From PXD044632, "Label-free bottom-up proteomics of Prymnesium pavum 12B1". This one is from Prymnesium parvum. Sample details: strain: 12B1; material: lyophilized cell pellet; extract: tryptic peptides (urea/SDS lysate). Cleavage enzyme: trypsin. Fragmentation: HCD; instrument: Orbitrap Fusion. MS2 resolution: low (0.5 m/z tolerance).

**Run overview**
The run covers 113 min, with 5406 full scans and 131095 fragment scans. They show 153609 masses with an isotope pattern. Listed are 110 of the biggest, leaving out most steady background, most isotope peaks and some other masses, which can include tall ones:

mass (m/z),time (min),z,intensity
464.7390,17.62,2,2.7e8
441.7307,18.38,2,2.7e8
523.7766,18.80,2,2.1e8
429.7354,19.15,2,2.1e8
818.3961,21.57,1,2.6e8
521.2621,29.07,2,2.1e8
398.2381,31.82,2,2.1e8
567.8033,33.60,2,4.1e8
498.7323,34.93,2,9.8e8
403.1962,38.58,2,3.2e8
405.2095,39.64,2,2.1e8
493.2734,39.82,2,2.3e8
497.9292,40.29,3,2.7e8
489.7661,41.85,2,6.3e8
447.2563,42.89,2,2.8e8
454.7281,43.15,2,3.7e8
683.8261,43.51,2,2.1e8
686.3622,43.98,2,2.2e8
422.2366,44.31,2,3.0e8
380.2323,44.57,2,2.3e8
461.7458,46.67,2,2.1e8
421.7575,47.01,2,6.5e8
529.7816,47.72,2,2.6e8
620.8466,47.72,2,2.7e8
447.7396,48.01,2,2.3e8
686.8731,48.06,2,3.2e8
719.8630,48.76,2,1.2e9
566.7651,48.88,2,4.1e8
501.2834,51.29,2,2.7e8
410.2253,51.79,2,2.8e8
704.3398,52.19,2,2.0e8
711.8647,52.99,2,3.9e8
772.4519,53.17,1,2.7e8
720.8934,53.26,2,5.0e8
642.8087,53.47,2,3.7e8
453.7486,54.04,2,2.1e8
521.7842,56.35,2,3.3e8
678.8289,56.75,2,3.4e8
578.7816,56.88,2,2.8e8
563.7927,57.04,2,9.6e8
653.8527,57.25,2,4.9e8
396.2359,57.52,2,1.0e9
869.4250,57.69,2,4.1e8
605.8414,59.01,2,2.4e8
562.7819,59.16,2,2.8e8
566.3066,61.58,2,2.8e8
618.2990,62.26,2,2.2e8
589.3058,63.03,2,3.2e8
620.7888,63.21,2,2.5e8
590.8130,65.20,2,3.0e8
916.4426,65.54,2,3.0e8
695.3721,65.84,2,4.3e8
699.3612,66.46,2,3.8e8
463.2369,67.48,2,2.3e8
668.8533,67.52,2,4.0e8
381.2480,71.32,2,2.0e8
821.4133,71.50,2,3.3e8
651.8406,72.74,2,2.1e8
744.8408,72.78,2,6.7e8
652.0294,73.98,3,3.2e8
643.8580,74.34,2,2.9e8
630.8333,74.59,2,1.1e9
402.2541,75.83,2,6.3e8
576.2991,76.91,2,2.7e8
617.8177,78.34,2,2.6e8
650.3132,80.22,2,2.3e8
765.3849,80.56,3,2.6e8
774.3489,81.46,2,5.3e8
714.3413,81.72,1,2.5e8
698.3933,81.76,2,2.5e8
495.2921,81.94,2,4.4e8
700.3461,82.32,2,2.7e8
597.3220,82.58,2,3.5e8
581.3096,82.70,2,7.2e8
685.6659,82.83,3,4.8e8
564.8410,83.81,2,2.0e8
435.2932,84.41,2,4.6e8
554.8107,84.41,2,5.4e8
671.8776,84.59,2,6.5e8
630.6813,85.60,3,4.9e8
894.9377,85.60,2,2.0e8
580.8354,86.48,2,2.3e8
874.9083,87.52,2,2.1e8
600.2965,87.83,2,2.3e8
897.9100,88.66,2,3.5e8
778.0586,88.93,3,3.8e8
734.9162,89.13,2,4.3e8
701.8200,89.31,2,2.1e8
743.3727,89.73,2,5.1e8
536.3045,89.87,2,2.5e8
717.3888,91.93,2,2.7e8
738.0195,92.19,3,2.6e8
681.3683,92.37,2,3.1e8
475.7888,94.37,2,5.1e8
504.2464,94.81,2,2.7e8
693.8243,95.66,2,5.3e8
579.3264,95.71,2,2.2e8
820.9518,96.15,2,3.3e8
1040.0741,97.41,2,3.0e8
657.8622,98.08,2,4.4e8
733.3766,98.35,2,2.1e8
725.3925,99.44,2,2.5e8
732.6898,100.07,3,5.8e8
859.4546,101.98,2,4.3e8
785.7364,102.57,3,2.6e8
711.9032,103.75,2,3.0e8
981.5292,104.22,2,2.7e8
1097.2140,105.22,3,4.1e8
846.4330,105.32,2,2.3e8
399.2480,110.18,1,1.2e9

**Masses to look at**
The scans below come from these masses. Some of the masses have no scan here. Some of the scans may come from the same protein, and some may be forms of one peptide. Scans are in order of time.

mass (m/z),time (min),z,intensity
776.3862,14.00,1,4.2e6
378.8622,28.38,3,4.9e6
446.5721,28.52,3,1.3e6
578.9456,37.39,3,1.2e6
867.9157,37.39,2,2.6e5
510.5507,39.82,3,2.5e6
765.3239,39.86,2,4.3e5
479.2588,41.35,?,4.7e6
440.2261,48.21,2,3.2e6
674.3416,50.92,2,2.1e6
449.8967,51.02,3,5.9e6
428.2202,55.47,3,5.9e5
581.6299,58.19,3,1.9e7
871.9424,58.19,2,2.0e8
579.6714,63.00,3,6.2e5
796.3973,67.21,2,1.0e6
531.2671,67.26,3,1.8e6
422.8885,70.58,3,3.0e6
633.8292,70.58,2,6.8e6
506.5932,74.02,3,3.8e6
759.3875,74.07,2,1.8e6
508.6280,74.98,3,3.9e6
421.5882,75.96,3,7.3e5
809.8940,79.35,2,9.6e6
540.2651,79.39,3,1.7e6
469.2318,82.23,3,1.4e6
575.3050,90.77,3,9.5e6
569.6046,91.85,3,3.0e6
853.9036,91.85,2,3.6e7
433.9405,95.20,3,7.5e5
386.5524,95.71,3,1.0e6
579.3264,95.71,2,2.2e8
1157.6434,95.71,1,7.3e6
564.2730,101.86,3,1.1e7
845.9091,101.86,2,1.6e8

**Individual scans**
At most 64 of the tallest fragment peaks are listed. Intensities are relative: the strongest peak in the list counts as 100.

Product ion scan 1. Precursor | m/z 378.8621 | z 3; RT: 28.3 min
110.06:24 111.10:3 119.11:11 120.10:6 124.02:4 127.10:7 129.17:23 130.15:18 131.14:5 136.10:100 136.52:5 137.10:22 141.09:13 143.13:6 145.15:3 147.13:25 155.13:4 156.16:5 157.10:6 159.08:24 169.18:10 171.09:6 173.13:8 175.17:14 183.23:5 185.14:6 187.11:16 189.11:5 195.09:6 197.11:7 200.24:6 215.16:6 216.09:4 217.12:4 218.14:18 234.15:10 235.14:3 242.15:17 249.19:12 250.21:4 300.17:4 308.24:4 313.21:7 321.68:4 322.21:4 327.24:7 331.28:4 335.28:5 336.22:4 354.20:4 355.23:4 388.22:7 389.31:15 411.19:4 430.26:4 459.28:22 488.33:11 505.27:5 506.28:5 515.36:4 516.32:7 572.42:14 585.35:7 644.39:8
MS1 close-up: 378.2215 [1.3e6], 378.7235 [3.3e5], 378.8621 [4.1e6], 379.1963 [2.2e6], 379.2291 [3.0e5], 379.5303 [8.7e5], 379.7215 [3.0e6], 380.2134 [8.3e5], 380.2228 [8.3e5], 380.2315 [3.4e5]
Possible identities: not identified

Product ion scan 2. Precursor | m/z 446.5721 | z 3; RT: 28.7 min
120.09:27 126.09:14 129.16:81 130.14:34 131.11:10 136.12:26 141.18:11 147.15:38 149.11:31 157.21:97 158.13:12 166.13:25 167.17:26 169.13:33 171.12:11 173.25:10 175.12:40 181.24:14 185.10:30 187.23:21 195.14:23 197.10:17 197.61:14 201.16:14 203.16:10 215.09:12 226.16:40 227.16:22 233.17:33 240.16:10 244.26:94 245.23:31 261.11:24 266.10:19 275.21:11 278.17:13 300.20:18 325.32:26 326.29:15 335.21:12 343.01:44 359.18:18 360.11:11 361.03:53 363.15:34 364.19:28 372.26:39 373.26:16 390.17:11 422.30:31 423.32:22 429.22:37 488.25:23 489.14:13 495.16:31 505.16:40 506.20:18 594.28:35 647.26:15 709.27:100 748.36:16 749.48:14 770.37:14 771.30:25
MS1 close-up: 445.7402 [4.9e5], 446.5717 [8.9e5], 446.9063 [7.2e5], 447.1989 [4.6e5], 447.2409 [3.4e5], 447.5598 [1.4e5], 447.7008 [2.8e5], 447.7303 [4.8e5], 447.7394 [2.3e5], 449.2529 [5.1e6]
Possible identities: {"KVPPPAPYEDPK": 0.99}
Source protein: 60S ribosomal protein L7a (AB1Y20_004130, A0AB34J8A0)
Matched peaks: 147.15 = y1, 244.26 = y2, 359.18 = y3, 488.25 = y4, 748.36 = y6, 325.32 = b3, 422.30 = b4, 129.16 = y1-H2O, 226.16 = y2-H2O, 136.12 = imm Y

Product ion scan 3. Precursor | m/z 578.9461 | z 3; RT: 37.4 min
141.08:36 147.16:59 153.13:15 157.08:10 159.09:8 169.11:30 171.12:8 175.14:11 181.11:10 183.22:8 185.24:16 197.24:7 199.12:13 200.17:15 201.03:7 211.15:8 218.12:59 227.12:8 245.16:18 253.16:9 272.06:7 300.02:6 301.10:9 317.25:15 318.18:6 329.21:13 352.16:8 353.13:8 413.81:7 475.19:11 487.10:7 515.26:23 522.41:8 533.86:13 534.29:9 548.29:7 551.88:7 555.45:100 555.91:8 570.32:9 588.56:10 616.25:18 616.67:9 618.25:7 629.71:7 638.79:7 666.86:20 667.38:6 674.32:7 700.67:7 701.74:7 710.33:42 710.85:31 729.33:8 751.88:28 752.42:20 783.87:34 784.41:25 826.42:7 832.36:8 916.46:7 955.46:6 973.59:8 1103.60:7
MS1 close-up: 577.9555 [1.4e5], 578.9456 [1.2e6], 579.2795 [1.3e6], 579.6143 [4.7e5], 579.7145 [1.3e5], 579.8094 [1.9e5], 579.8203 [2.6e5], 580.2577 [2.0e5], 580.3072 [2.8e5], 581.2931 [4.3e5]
Possible identities: {"APM(ox)STGDREGELSAVAK": 0.99}
Source protein: PGG domain-containing protein (AB1Y20_016345, A0AB34ICH5)
Matched peaks: 147.16 = y1, 218.12 = y2, 317.25 = y3, 475.19 = y5, 616.25 = y12++, 666.86 = y13++, 710.85 = y14++, 783.87 = y15++, 555.45 = y16+++, 169.11 = b2, 832.36 = b8, 674.32 = b13++, 200.17 = y2-H2O, 570.32 = y6-H2O, 141.08 = a2

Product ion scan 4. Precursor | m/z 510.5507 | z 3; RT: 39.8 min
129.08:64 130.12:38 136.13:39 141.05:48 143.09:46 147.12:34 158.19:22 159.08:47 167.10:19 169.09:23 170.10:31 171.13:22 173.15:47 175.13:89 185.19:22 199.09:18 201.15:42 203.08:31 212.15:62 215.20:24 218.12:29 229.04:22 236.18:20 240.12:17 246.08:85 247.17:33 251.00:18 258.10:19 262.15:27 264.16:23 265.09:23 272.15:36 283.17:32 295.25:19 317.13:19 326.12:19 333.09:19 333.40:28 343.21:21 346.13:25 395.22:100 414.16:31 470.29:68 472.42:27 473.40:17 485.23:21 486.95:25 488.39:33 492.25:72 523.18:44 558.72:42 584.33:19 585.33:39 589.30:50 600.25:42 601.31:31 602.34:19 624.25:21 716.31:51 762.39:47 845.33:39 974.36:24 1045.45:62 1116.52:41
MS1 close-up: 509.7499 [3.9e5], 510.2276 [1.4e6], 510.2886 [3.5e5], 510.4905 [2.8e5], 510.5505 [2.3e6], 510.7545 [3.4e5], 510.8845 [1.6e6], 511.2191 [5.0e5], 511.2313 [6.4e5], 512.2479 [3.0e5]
Possible identities: {"APNMAAEEMDHASR": 0.99}
Source protein: arginine--tRNA ligase (AB1Y20_016477, A0AB34IFZ3)
Matched peaks: 175.13 = y1, 262.15 = y2, 333.09 = y3, 167.10 = y3++, 470.29 = y4, 585.33 = y5, 716.31 = y6, 845.33 = y7, 974.36 = y8, 1045.45 = y9, 523.18 = y9++, 1116.52 = y10, 558.72 = y10++, 624.25 = y11++, 169.09 = b2, 283.17 = b3, 414.16 = b4, 485.23 = b5, 343.21 = b7++, 265.09 = b3-H2O, 141.05 = a2, 158.19 = y1-NH3 or y3-H2O++

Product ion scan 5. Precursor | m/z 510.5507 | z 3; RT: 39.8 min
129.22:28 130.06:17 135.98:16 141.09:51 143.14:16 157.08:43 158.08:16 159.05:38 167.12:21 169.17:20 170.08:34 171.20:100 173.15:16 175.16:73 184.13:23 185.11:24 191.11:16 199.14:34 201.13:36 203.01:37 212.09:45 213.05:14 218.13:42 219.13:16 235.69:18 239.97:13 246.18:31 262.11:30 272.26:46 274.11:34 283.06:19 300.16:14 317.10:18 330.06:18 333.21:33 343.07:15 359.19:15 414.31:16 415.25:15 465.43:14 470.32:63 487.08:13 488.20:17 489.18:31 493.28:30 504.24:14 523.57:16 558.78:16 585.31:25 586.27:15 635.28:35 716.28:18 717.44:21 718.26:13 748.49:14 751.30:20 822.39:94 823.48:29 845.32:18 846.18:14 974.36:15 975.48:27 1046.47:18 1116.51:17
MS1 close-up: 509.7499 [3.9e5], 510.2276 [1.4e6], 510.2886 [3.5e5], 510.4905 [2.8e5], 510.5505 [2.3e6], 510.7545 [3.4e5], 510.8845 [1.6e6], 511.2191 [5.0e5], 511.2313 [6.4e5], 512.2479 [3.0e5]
The same precursor as scan 4 and at about the same time. Recurring here: scan 4's y4, y5, y6, y7, y8, y9++, y10 and y10++.
Possible identities: {"APNMAAEEMDHASR": 0.99}
Source protein: arginine--tRNA ligase (AB1Y20_016477, A0AB34IFZ3)
Matched peaks: 175.16 = y1, 262.11 = y2, 333.21 = y3, 167.12 = y3++, 470.32 = y4, 235.69 = y4++, 585.31 = y5, 716.28 = y6, 845.32 = y7, 974.36 = y8, 488.20 = y8++, 523.57 = y9++, 1116.51 = y10, 558.78 = y10++, 169.17 = b2, 157.08 = y1-H2O, 141.09 = a2, 414.31 = b4 or y7-H2O++

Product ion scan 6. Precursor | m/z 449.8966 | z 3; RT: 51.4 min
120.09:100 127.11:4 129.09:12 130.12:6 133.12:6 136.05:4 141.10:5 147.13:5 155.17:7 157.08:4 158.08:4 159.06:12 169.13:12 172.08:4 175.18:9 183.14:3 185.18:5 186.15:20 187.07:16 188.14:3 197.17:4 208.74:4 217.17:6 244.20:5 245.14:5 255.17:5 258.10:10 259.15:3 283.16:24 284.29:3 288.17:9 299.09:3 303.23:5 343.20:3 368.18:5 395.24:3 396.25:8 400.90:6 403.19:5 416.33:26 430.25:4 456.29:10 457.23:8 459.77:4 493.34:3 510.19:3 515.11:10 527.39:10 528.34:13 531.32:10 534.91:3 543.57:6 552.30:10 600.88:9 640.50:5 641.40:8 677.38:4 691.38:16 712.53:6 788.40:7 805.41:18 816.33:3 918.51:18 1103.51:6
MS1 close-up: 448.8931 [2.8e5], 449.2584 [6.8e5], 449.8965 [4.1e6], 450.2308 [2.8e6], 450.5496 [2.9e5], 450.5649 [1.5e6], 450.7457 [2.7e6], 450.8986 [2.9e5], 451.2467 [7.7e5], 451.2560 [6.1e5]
Possible identities: {"FPGQLNC(cam)DLRK": 0.99}
Source protein: Tubulin beta chain (AB1Y20_011413, A0AB34ILT0)
Matched peaks: 147.13 = y1, 303.23 = y2, 416.33 = y3, 208.74 = y3++, 531.32 = y4, 691.38 = y5, 805.41 = y6, 403.19 = y6++, 918.51 = y7, 459.77 = y7++, 1103.51 = y9, 552.30 = y9++, 600.88 = y10++, 245.14 = b2, 430.25 = b4, 129.09 = y1-H2O, 788.40 = y6-NH3, 217.17 = a2, 120.09 = imm F

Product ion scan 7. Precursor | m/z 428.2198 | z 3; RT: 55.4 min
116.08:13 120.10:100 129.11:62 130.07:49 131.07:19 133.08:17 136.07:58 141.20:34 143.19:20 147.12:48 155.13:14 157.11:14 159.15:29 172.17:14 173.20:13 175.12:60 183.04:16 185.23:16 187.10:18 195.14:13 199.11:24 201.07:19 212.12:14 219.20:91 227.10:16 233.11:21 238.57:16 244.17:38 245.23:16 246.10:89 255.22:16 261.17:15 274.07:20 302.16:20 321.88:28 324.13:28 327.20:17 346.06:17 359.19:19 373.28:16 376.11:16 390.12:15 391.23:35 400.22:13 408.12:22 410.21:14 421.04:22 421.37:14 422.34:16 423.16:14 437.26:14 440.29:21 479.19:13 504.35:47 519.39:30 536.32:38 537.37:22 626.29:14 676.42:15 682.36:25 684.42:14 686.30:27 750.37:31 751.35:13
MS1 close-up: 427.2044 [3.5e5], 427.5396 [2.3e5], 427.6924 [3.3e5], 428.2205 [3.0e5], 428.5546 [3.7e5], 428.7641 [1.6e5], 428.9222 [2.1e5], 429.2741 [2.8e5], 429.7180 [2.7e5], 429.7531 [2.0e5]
Possible identities: {"KM(ox)DIPYC(cam)IVK": 0.99}
Source protein: 60S ribosomal protein L7a (AB1Y20_004130, A0AB34J8A0)
Matched peaks: 147.12 = y1, 246.10 = y2, 359.19 = y3, 682.36 = y5, 391.23 = b3, 129.11 = y1-H2O, 504.35 = b4 or y8++, 519.39 = y4 or b8++, 136.07 = imm Y

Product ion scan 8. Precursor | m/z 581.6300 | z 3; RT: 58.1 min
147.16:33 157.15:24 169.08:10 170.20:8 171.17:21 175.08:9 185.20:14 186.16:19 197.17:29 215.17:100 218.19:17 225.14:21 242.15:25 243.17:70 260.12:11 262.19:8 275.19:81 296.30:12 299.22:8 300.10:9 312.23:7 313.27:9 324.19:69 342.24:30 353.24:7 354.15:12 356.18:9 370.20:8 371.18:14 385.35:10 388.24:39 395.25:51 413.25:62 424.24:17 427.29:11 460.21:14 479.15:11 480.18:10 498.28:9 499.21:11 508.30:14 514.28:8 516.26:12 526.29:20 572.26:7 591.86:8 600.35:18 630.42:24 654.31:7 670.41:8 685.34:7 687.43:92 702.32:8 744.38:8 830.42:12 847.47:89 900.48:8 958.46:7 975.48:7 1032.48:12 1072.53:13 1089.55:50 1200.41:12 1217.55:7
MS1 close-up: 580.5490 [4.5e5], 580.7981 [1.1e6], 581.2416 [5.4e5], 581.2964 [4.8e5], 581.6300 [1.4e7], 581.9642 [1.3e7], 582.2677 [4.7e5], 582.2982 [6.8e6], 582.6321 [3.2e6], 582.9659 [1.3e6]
Possible identities: {"EIVAIQGGQC(cam)GNQIGAK": 0.99}
Source protein: Tubulin beta chain (AB1Y20_011413, A0AB34ILT0)
Matched peaks: 147.16 = y1, 218.19 = y2, 275.19 = y3, 388.24 = y4, 516.26 = y5, 630.42 = y6, 687.43 = y7, 847.47 = y8, 424.24 = y8++, 975.48 = y9, 1032.48 = y10, 1089.55 = y11, 1217.55 = y12, 243.17 = b2, 342.24 = b3, 413.25 = b4, 526.29 = b5, 654.31 = b6, 370.20 = y4-H2O, 670.41 = y7-NH3, 830.42 = y8-NH3, 958.46 = y9-NH3, 1072.53 = y11-NH3, 225.14 = b2-H2O, 324.19 = b3-H2O, 395.25 = b4-H2O, 215.17 = a2, 498.28 = y5-H2O or a5

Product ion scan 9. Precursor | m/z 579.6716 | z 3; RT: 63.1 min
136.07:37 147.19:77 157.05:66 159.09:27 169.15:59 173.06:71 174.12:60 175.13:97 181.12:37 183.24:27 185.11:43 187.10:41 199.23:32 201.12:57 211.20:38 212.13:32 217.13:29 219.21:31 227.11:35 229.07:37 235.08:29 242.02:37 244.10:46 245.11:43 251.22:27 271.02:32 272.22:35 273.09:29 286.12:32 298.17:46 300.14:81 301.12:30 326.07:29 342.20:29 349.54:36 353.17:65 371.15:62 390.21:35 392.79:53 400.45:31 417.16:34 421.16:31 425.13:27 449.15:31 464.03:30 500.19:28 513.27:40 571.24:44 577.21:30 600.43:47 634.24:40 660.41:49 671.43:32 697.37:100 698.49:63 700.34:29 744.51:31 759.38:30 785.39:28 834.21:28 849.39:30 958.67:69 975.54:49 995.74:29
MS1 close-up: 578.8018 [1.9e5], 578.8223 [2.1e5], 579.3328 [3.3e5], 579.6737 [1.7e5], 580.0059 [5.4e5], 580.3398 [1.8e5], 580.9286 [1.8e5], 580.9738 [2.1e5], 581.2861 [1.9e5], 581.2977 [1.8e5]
Possible identities: {"IKEQLMPISPSLKPR": 0.99}
Source protein: Serine/threonine protein phosphatase 2A regulatory subunit (AB1Y20_015384, A0AB34K0Q9)
Matched peaks: 175.13 = y1, 272.22 = y2, 513.27 = y4, 600.43 = y5, 697.37 = y6, 392.79 = y7++, 449.15 = y8++, 371.15 = b3, 421.16 = b7++, 157.05 = y1-H2O

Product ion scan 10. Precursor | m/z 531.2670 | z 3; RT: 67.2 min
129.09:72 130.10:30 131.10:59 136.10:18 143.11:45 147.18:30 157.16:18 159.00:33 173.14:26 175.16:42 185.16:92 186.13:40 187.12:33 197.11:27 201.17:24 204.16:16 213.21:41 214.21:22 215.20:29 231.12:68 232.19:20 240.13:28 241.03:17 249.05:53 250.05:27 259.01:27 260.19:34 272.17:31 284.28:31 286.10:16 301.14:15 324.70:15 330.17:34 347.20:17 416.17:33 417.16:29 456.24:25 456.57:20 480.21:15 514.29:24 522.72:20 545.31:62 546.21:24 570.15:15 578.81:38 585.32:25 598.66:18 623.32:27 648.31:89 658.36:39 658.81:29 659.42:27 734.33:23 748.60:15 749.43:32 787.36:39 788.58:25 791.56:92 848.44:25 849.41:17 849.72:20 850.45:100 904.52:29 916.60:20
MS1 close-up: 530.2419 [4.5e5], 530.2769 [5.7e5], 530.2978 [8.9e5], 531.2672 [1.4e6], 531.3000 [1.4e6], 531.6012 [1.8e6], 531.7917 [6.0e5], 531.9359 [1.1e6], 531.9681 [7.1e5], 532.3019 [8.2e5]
Possible identities: {"EFAAEEKELELQR": 0.99}
Source protein: Thioredoxin domain-containing protein (AB1Y20_015112, A0AB34JXH3)
Matched peaks: 175.16 = y1, 416.17 = y3, 545.31 = y4, 658.36 = y5, 787.36 = y6, 522.72 = y8++, 623.32 = y10++, 658.81 = y11++, 286.10 = y2-NH3, 259.01 = b2-H2O, 249.05 = a2, 546.21 = y4 isotope

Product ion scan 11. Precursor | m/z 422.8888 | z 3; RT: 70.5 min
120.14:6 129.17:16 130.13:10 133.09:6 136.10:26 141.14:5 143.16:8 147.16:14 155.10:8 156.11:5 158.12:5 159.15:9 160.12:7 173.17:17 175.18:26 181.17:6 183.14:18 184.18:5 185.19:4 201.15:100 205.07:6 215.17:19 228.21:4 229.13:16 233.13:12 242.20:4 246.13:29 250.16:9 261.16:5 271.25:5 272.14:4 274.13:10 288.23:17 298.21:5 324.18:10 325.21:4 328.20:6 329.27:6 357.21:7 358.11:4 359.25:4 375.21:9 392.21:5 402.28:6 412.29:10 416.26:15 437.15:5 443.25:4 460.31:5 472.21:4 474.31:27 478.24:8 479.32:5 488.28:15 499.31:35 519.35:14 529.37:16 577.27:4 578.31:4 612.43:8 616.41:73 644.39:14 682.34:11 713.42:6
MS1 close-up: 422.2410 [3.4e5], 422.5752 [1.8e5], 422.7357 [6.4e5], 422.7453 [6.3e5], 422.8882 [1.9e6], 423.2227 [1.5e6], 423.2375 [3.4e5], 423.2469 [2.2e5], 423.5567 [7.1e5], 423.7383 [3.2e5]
Relative to scan 7, this peptide measures about 15.99 Da lighter. The peaks in common include scan 7's y1, y2 and y5. Shifted by that mass: scan 7's b3 to 375.21.
Possible identities: {"KMDIPYC(cam)IVK": 0.99}
Source protein: 60S ribosomal protein L7a (AB1Y20_004130, A0AB34J8A0)
Matched peaks: 147.16 = y1, 246.13 = y2, 519.35 = y4, 682.34 = y5, 375.21 = b3, 488.28 = b4, 129.17 = y1-H2O, 228.21 = y2-H2O, 242.20 = b2-H2O, 357.21 = b3-H2O, 136.10 = imm Y

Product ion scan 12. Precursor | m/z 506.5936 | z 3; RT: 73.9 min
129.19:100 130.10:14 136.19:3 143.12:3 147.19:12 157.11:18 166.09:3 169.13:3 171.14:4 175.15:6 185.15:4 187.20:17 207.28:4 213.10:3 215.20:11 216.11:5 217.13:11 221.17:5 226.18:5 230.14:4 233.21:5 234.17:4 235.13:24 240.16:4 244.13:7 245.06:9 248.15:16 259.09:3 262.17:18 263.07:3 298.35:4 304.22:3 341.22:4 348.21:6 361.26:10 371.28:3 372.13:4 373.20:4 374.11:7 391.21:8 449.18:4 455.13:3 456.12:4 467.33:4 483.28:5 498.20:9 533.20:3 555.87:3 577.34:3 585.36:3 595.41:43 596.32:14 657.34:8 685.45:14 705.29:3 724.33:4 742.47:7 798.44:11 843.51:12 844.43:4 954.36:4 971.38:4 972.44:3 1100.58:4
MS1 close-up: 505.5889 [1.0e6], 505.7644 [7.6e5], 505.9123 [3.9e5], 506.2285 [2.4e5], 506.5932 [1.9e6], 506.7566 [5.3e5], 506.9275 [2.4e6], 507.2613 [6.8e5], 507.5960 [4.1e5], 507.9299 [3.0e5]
Possible identities: {"GVFNEQTFPHITK": 0.99}
Source protein: Serine/threonine protein phosphatase 2A regulatory subunit (AB1Y20_015384, A0AB34K0Q9)
Matched peaks: 147.19 = y1, 248.15 = y2, 361.26 = y3, 498.20 = y4, 595.41 = y5, 742.47 = y6, 843.51 = y7, 1100.58 = y9, 157.11 = b2, 304.22 = b3, 230.14 = y2-H2O, 577.34 = y5-H2O, 657.34 = b6-H2O, 129.19 = a2 or y1-H2O, 596.32 = y5 isotope, 844.43 = y7 isotope

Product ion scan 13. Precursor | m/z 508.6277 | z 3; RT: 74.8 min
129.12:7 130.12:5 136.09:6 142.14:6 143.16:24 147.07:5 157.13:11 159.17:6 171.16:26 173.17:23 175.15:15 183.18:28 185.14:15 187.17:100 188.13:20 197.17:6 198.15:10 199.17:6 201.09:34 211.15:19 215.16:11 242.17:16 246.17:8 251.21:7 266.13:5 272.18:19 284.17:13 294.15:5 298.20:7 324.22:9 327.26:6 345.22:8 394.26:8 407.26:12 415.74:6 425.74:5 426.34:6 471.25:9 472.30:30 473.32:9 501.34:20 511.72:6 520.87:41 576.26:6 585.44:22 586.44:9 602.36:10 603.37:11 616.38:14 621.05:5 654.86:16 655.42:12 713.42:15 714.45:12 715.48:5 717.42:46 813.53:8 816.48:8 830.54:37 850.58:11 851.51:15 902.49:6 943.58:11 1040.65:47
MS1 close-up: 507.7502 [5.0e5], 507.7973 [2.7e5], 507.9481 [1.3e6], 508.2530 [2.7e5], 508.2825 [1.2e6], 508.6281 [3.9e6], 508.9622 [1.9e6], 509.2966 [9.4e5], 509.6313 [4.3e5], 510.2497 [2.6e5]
Possible identities: {"LGLAEPLLTDTKPR": 0.99}
Source protein: Ras-GAP domain-containing protein (AB1Y20_012070, A0AB34IN32)
Matched peaks: 175.15 = y1, 272.18 = y2, 201.09 = y3++, 501.34 = y4, 251.21 = y4++, 616.38 = y5, 717.42 = y6, 830.54 = y7, 415.74 = y7++, 943.58 = y8, 472.30 = y8++, 1040.65 = y9, 520.87 = y9++, 585.44 = y10++, 621.05 = y11++, 471.25 = y13+++, 171.16 = b2, 284.17 = b3, 157.13 = y1-H2O, 813.53 = y7-NH3, 266.13 = b3-H2O, 143.16 = a2, 327.26 = a4

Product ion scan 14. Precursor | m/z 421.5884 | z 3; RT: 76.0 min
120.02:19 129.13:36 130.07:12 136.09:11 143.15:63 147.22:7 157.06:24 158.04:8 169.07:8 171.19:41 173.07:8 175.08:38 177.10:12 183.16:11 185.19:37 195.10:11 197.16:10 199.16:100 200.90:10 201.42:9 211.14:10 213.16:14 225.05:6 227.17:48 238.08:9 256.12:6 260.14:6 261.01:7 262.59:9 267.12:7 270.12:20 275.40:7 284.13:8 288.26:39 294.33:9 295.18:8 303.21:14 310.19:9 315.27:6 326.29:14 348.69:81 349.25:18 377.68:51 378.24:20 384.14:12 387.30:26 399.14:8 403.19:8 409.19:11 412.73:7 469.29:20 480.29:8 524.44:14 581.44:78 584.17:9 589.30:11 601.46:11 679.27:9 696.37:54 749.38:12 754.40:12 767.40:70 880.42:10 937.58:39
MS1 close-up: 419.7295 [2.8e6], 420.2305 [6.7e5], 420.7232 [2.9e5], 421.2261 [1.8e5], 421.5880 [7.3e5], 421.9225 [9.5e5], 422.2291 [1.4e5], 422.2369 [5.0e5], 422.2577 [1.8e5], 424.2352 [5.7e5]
Possible identities: {"LLVGLADGHVLR": 0.99}
Source protein: Cilia- and flagella-associated protein 43 (AB1Y20_001814, A0AB34KCT4)
Matched peaks: 175.08 = y1, 288.26 = y2, 387.30 = y3, 524.44 = y4, 581.44 = y5, 696.37 = y6, 348.69 = y6++, 767.40 = y7, 880.42 = y8, 294.33 = y8+++, 937.58 = y9, 469.29 = y9++, 227.17 = b2, 326.29 = b3, 284.13 = b6++, 275.40 = b6-H2O++, 199.16 = a2, 384.14 = y7++ or y11+++

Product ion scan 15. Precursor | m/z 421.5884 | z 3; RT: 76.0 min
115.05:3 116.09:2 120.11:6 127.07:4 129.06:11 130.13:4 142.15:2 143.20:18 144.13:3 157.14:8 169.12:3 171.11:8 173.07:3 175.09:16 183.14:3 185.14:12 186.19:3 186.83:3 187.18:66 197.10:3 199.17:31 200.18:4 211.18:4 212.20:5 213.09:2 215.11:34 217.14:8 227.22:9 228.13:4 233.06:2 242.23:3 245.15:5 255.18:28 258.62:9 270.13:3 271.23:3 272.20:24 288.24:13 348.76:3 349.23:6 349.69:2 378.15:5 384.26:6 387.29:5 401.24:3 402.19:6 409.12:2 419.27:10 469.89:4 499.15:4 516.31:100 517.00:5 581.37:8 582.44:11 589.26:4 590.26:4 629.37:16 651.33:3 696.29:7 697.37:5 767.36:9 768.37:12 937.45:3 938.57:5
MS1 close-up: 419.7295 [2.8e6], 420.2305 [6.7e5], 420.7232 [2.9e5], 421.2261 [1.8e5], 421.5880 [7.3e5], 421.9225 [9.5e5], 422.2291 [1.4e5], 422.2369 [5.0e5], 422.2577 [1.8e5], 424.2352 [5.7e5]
Same precursor as scan 14 and at about the same time. The peaks in common include that scan's y1, y2, y3, y5, y6, y6++, y7 and y9.
Possible identities: {"LLVGLADGHVLR": 0.99}
Source protein: Cilia- and flagella-associated protein 43 (AB1Y20_001814, A0AB34KCT4)
Matched peaks: 175.09 = y1, 288.24 = y2, 387.29 = y3, 581.37 = y5, 696.29 = y6, 348.76 = y6++, 767.36 = y7, 937.45 = y9, 227.22 = b2, 157.14 = y1-H2O, 199.17 = a2

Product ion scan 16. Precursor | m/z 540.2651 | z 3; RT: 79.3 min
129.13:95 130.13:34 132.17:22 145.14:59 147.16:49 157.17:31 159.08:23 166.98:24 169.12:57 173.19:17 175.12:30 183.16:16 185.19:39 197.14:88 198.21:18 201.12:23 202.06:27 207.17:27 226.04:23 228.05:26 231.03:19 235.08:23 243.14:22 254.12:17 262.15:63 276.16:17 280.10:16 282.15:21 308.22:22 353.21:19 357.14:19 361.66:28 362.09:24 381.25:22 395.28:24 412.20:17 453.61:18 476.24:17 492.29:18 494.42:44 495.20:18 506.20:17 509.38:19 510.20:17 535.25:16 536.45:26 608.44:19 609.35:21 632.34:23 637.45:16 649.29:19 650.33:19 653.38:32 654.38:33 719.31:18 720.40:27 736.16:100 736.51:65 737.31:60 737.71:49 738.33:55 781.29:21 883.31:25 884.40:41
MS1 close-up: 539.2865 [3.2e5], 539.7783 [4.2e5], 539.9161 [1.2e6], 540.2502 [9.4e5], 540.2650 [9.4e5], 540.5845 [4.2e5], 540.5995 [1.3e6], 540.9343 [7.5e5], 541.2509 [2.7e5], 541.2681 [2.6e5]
Possible identities: {"VPPSINQFSNC(cam)LDK": 0.99}
Source protein: 60S ribosomal protein L7a (AB1Y20_004130, A0AB34J8A0)
Matched peaks: 147.16 = y1, 262.15 = y2, 535.25 = y4, 649.29 = y5, 506.20 = y8++, 197.14 = b2, 381.25 = b4, 494.42 = b5, 608.44 = b6, 129.13 = y1-H2O, 632.34 = y5-NH3, 276.16 = b3-H2O, 476.24 = b5-H2O, 169.12 = a2, 719.31 = y6-NH3 or b7-NH3, 736.51 = y6 or b7, 883.31 = y7 or b8

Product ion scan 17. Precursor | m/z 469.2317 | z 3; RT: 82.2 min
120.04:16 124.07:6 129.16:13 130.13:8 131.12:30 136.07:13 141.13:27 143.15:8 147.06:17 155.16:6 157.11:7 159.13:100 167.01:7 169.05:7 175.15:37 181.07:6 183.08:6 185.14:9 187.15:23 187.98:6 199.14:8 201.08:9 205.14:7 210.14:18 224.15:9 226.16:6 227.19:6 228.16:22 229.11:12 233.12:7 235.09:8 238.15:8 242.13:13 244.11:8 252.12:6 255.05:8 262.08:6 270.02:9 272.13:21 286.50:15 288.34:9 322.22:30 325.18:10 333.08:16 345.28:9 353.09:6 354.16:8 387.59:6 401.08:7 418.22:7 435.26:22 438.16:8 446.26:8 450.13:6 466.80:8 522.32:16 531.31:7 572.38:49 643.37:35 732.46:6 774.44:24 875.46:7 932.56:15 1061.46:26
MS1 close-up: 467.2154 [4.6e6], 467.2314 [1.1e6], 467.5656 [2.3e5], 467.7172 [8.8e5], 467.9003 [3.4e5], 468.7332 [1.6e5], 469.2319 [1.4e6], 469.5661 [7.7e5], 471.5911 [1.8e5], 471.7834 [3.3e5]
Possible identities: {"GTSVEGTMAHLFR": 0.99}
Source protein: ubiquitinyl hydrolase 1 (AB1Y20_003766, A0AB34J5M5)
Matched peaks: 175.15 = y1, 322.22 = y2, 435.26 = y3, 572.38 = y4, 643.37 = y5, 774.44 = y6, 875.46 = y7, 438.16 = y7++, 932.56 = y8, 466.80 = y8++, 1061.46 = y9, 159.13 = b2, 345.28 = b4, 157.11 = y1-H2O, 522.32 = y9-H2O++, 141.13 = b2-H2O, 228.16 = b3-H2O, 131.12 = a2, 446.26 = a5, 120.04 = imm F

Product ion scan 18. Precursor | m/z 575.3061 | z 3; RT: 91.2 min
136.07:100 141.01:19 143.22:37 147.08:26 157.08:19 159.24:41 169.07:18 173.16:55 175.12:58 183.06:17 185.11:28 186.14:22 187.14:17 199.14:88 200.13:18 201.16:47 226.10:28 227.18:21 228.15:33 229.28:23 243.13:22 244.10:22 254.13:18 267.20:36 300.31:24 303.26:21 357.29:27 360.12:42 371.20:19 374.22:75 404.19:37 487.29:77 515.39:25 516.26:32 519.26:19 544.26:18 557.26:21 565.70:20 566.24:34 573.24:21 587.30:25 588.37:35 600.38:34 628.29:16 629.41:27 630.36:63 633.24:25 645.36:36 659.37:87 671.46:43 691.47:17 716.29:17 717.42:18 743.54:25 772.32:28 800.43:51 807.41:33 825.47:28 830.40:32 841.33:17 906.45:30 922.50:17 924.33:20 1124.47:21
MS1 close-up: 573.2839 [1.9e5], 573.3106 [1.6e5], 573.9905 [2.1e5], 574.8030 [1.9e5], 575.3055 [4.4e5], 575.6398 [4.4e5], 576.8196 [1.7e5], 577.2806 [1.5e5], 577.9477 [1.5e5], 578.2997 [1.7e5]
Possible identities: {"VFHGGPETVEALLAQR": 0.99}
Source protein: Aldehyde dehydrogenase (AB1Y20_007658, A0AB34IY75)
Matched peaks: 175.12 = y1, 303.26 = y2, 374.22 = y3, 487.29 = y4, 244.10 = y4++, 600.38 = y5, 671.46 = y6, 800.43 = y7, 565.70 = y10++, 825.47 = b8, 924.33 = b9, 1124.47 = b11, 157.08 = y1-H2O, 404.19 = b8-H2O++

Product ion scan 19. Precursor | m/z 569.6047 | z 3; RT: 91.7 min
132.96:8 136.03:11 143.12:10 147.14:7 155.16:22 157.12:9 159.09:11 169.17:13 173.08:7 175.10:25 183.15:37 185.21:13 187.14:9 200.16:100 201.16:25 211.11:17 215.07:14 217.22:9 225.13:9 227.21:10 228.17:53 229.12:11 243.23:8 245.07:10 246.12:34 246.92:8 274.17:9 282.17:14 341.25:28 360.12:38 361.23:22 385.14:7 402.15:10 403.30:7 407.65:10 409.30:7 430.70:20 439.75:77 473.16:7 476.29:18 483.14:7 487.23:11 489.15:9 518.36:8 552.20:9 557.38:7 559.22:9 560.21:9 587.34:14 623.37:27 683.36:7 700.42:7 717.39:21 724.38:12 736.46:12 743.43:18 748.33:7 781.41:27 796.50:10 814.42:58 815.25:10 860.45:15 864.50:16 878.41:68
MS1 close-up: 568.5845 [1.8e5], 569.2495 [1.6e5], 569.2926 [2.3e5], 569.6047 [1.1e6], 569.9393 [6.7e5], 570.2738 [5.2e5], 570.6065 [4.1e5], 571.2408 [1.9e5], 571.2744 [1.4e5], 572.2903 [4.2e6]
Possible identities: {"NILMDLEPGTM(ox)DSVR": 0.99}
Source protein: Tubulin beta chain (AB1Y20_011413, A0AB34ILT0)
Matched peaks: 175.10 = y1, 274.17 = y2, 361.23 = y3, 476.29 = y4, 623.37 = y5, 724.38 = y6, 781.41 = y7, 878.41 = y8, 439.75 = y8++, 228.17 = b2, 341.25 = b3, 587.34 = b5, 700.42 = b6, 717.39 = b13++, 157.12 = y1-H2O, 860.45 = y8-H2O, 211.11 = b2-NH3, 683.36 = b6-NH3, 200.16 = a2

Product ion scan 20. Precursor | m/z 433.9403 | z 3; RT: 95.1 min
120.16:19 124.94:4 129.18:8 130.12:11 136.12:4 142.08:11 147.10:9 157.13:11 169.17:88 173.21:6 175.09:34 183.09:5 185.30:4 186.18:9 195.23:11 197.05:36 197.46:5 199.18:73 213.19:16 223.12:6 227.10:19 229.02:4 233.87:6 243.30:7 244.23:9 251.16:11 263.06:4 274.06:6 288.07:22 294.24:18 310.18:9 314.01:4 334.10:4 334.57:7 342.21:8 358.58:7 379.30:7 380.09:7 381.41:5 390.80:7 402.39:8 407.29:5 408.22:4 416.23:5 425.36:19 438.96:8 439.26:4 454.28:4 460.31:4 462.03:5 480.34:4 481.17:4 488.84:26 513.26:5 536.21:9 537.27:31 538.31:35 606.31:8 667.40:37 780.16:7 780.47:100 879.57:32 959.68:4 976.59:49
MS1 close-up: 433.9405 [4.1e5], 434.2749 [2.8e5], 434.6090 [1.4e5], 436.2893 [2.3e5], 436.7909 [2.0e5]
Possible identities: {"LLPPVLELHLR": 0.99}
Source protein: ubiquitinyl hydrolase 1 (AB1Y20_003766, A0AB34J5M5)
Matched peaks: 175.09 = y1, 425.36 = y3, 213.19 = y3++, 538.31 = y4, 667.40 = y5, 334.10 = y5++, 780.47 = y6, 390.80 = y6++, 879.57 = y7, 294.24 = y7+++, 976.59 = y8, 488.84 = y8++, 537.27 = y9++, 227.10 = b2, 157.13 = y1-H2O, 407.29 = y3-H2O, 199.18 = a2, 288.07 = y2 or y7-H2O+++

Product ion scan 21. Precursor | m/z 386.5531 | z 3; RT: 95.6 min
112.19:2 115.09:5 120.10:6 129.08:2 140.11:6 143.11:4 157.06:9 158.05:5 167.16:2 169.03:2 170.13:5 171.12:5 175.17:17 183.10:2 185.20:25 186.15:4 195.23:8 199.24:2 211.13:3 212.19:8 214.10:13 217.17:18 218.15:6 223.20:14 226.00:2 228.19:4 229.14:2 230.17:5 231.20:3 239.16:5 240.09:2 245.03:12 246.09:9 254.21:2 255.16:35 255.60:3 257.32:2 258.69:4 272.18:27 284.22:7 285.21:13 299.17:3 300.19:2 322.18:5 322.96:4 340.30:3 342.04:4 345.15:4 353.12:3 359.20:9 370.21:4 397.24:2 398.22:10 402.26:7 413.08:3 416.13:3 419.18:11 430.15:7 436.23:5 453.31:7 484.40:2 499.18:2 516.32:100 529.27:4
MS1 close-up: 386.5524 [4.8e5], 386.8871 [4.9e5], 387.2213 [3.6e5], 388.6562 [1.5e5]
Possible identities: {"LAVNMIPFPR": 0.99}
Source protein: Tubulin beta chain (AB1Y20_011413, A0AB34ILT0)
Matched peaks: 175.17 = y1, 272.18 = y2, 419.18 = y3, 516.32 = y4, 185.20 = b2, 284.22 = b3, 398.22 = b4, 529.27 = b5, 255.16 = y2-NH3, 157.06 = a2 or y1-H2O, 120.10 = imm F

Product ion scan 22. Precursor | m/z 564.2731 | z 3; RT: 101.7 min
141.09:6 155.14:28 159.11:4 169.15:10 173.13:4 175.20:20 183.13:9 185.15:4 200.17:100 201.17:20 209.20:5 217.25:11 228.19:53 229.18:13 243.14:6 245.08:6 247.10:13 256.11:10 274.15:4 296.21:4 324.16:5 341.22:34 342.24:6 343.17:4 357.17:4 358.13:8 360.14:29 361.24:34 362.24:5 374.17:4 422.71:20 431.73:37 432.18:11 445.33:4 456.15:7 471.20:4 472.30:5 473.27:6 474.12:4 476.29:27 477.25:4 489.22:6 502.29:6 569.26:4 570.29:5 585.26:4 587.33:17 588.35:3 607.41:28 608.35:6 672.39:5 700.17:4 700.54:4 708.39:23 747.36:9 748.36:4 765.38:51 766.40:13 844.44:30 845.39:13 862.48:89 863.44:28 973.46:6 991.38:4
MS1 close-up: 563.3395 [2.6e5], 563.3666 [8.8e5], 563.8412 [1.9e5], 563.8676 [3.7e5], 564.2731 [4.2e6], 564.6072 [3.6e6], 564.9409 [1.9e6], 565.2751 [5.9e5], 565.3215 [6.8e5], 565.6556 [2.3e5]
Relative to scan 19, the neutral mass is about 15.99 Da lighter. Shared peaks include scan 19's b2, b3, b5, y1, y2, y3 and y4. Moved by the same mass, divided by the ion's charge: that scan's y5 to 607.41, y6 to 708.39, y7 to 765.38, y8 to 862.48, y8++ to 431.73.
Possible identities: {"NILMDLEPGTMDSVR": 0.99}
Source protein: Tubulin beta chain (AB1Y20_011413, A0AB34ILT0)
Matched peaks: 175.20 = y1, 274.15 = y2, 361.24 = y3, 476.29 = y4, 607.41 = y5, 708.39 = y6, 765.38 = y7, 862.48 = y8, 431.73 = y8++, 228.19 = b2, 341.22 = b3, 472.30 = b4, 587.33 = b5, 747.36 = y7-H2O, 422.71 = y8-H2O++, 973.46 = y9-H2O, 569.26 = b5-H2O, 570.29 = b5-NH3, 200.17 = a2, 672.39 = a6, 362.24 = y3 isotope, 477.25 = y4 isotope, 588.35 = b5 isotope, 766.40 = y7 isotope, 863.44 = y8 isotope

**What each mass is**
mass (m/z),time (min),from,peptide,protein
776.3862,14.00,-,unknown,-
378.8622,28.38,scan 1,unknown,-
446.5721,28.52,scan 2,KVPPPAPYEDPK,60S ribosomal protein L7a (A0AB34J8A0)
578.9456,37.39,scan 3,APM(ox)STGDREGELSAVAK,PGG domain-containing protein (A0AB34ICH5)
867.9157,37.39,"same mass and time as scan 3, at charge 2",APM(ox)STGDREGELSAVAK,PGG domain-containing protein (A0AB34ICH5)
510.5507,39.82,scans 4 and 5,APNMAAEEMDHASR,arginine--tRNA ligase (A0AB34IFZ3)
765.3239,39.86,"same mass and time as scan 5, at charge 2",APNMAAEEMDHASR,arginine--tRNA ligase (A0AB34IFZ3)
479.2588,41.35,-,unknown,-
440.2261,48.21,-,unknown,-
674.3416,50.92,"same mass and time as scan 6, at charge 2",FPGQLNC(cam)DLRK,Tubulin beta chain (A0AB34ILT0)
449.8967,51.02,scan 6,FPGQLNC(cam)DLRK,Tubulin beta chain (A0AB34ILT0)
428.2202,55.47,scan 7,KM(ox)DIPYC(cam)IVK,60S ribosomal protein L7a (A0AB34J8A0)
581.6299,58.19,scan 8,EIVAIQGGQC(cam)GNQIGAK,Tubulin beta chain (A0AB34ILT0)
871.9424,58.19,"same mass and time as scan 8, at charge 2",EIVAIQGGQC(cam)GNQIGAK,Tubulin beta chain (A0AB34ILT0)
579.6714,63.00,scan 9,IKEQLMPISPSLKPR,Serine/threonine protein phosphatase 2A regulatory subunit (A0AB34K0Q9)
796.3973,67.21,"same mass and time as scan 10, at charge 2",EFAAEEKELELQR,Thioredoxin domain-containing protein (A0AB34JXH3)
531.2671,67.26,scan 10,EFAAEEKELELQR,Thioredoxin domain-containing protein (A0AB34JXH3)
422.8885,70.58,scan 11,KMDIPYC(cam)IVK,60S ribosomal protein L7a (A0AB34J8A0)
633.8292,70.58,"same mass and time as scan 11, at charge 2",KMDIPYC(cam)IVK,60S ribosomal protein L7a (A0AB34J8A0)
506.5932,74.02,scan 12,GVFNEQTFPHITK,Serine/threonine protein phosphatase 2A regulatory subunit (A0AB34K0Q9)
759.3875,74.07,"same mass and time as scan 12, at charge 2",GVFNEQTFPHITK,Serine/threonine protein phosphatase 2A regulatory subunit (A0AB34K0Q9)
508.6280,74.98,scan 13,LGLAEPLLTDTKPR,Ras-GAP domain-containing protein (A0AB34IN32)
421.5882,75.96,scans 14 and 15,LLVGLADGHVLR,Cilia- and flagella-associated protein 43 (A0AB34KCT4)
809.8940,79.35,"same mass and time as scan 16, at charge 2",VPPSINQFSNC(cam)LDK,60S ribosomal protein L7a (A0AB34J8A0)
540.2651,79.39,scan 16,VPPSINQFSNC(cam)LDK,60S ribosomal protein L7a (A0AB34J8A0)
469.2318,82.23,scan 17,GTSVEGTMAHLFR,ubiquitinyl hydrolase 1 (A0AB34J5M5)
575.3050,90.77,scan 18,VFHGGPETVEALLAQR,Aldehyde dehydrogenase (A0AB34IY75)
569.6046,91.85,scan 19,NILMDLEPGTM(ox)DSVR,Tubulin beta chain (A0AB34ILT0)
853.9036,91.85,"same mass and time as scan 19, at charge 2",NILMDLEPGTM(ox)DSVR,Tubulin beta chain (A0AB34ILT0)
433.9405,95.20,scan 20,LLPPVLELHLR,ubiquitinyl hydrolase 1 (A0AB34J5M5)
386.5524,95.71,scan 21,LAVNMIPFPR,Tubulin beta chain (A0AB34ILT0)
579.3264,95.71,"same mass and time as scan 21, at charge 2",LAVNMIPFPR,Tubulin beta chain (A0AB34ILT0)
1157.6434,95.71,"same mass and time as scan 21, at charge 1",LAVNMIPFPR,Tubulin beta chain (A0AB34ILT0)
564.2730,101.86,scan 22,NILMDLEPGTMDSVR,Tubulin beta chain (A0AB34ILT0)
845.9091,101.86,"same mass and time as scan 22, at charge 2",NILMDLEPGTMDSVR,Tubulin beta chain (A0AB34ILT0)

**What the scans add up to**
- Scans 2, 7, 11 and 16: 3 peptides of 60S ribosomal protein L7a (AB1Y20_004130, A0AB34J8A0). These scans cover residues 11-22, 79-92 and 180-189 of its 271 residues.
- Scans 6, 8, 19, 21 and 22: 4 peptides of Tubulin beta chain (AB1Y20_011413, A0AB34ILT0). These scans cover residues 3-19, 63-77 and 242-262 of its 444 residues.
- Scans 9 and 12: 2 peptides of Serine/threonine protein phosphatase 2A regulatory subunit (AB1Y20_015384, A0AB34K0Q9). These scans cover residues 134-146 and 497-511 of its 556 residues.
- Scans 17 and 20: 2 peptides of ubiquitinyl hydrolase 1 (AB1Y20_003766, A0AB34J5M5). These scans cover residues 294-306 and 378-388 of its 1182 residues.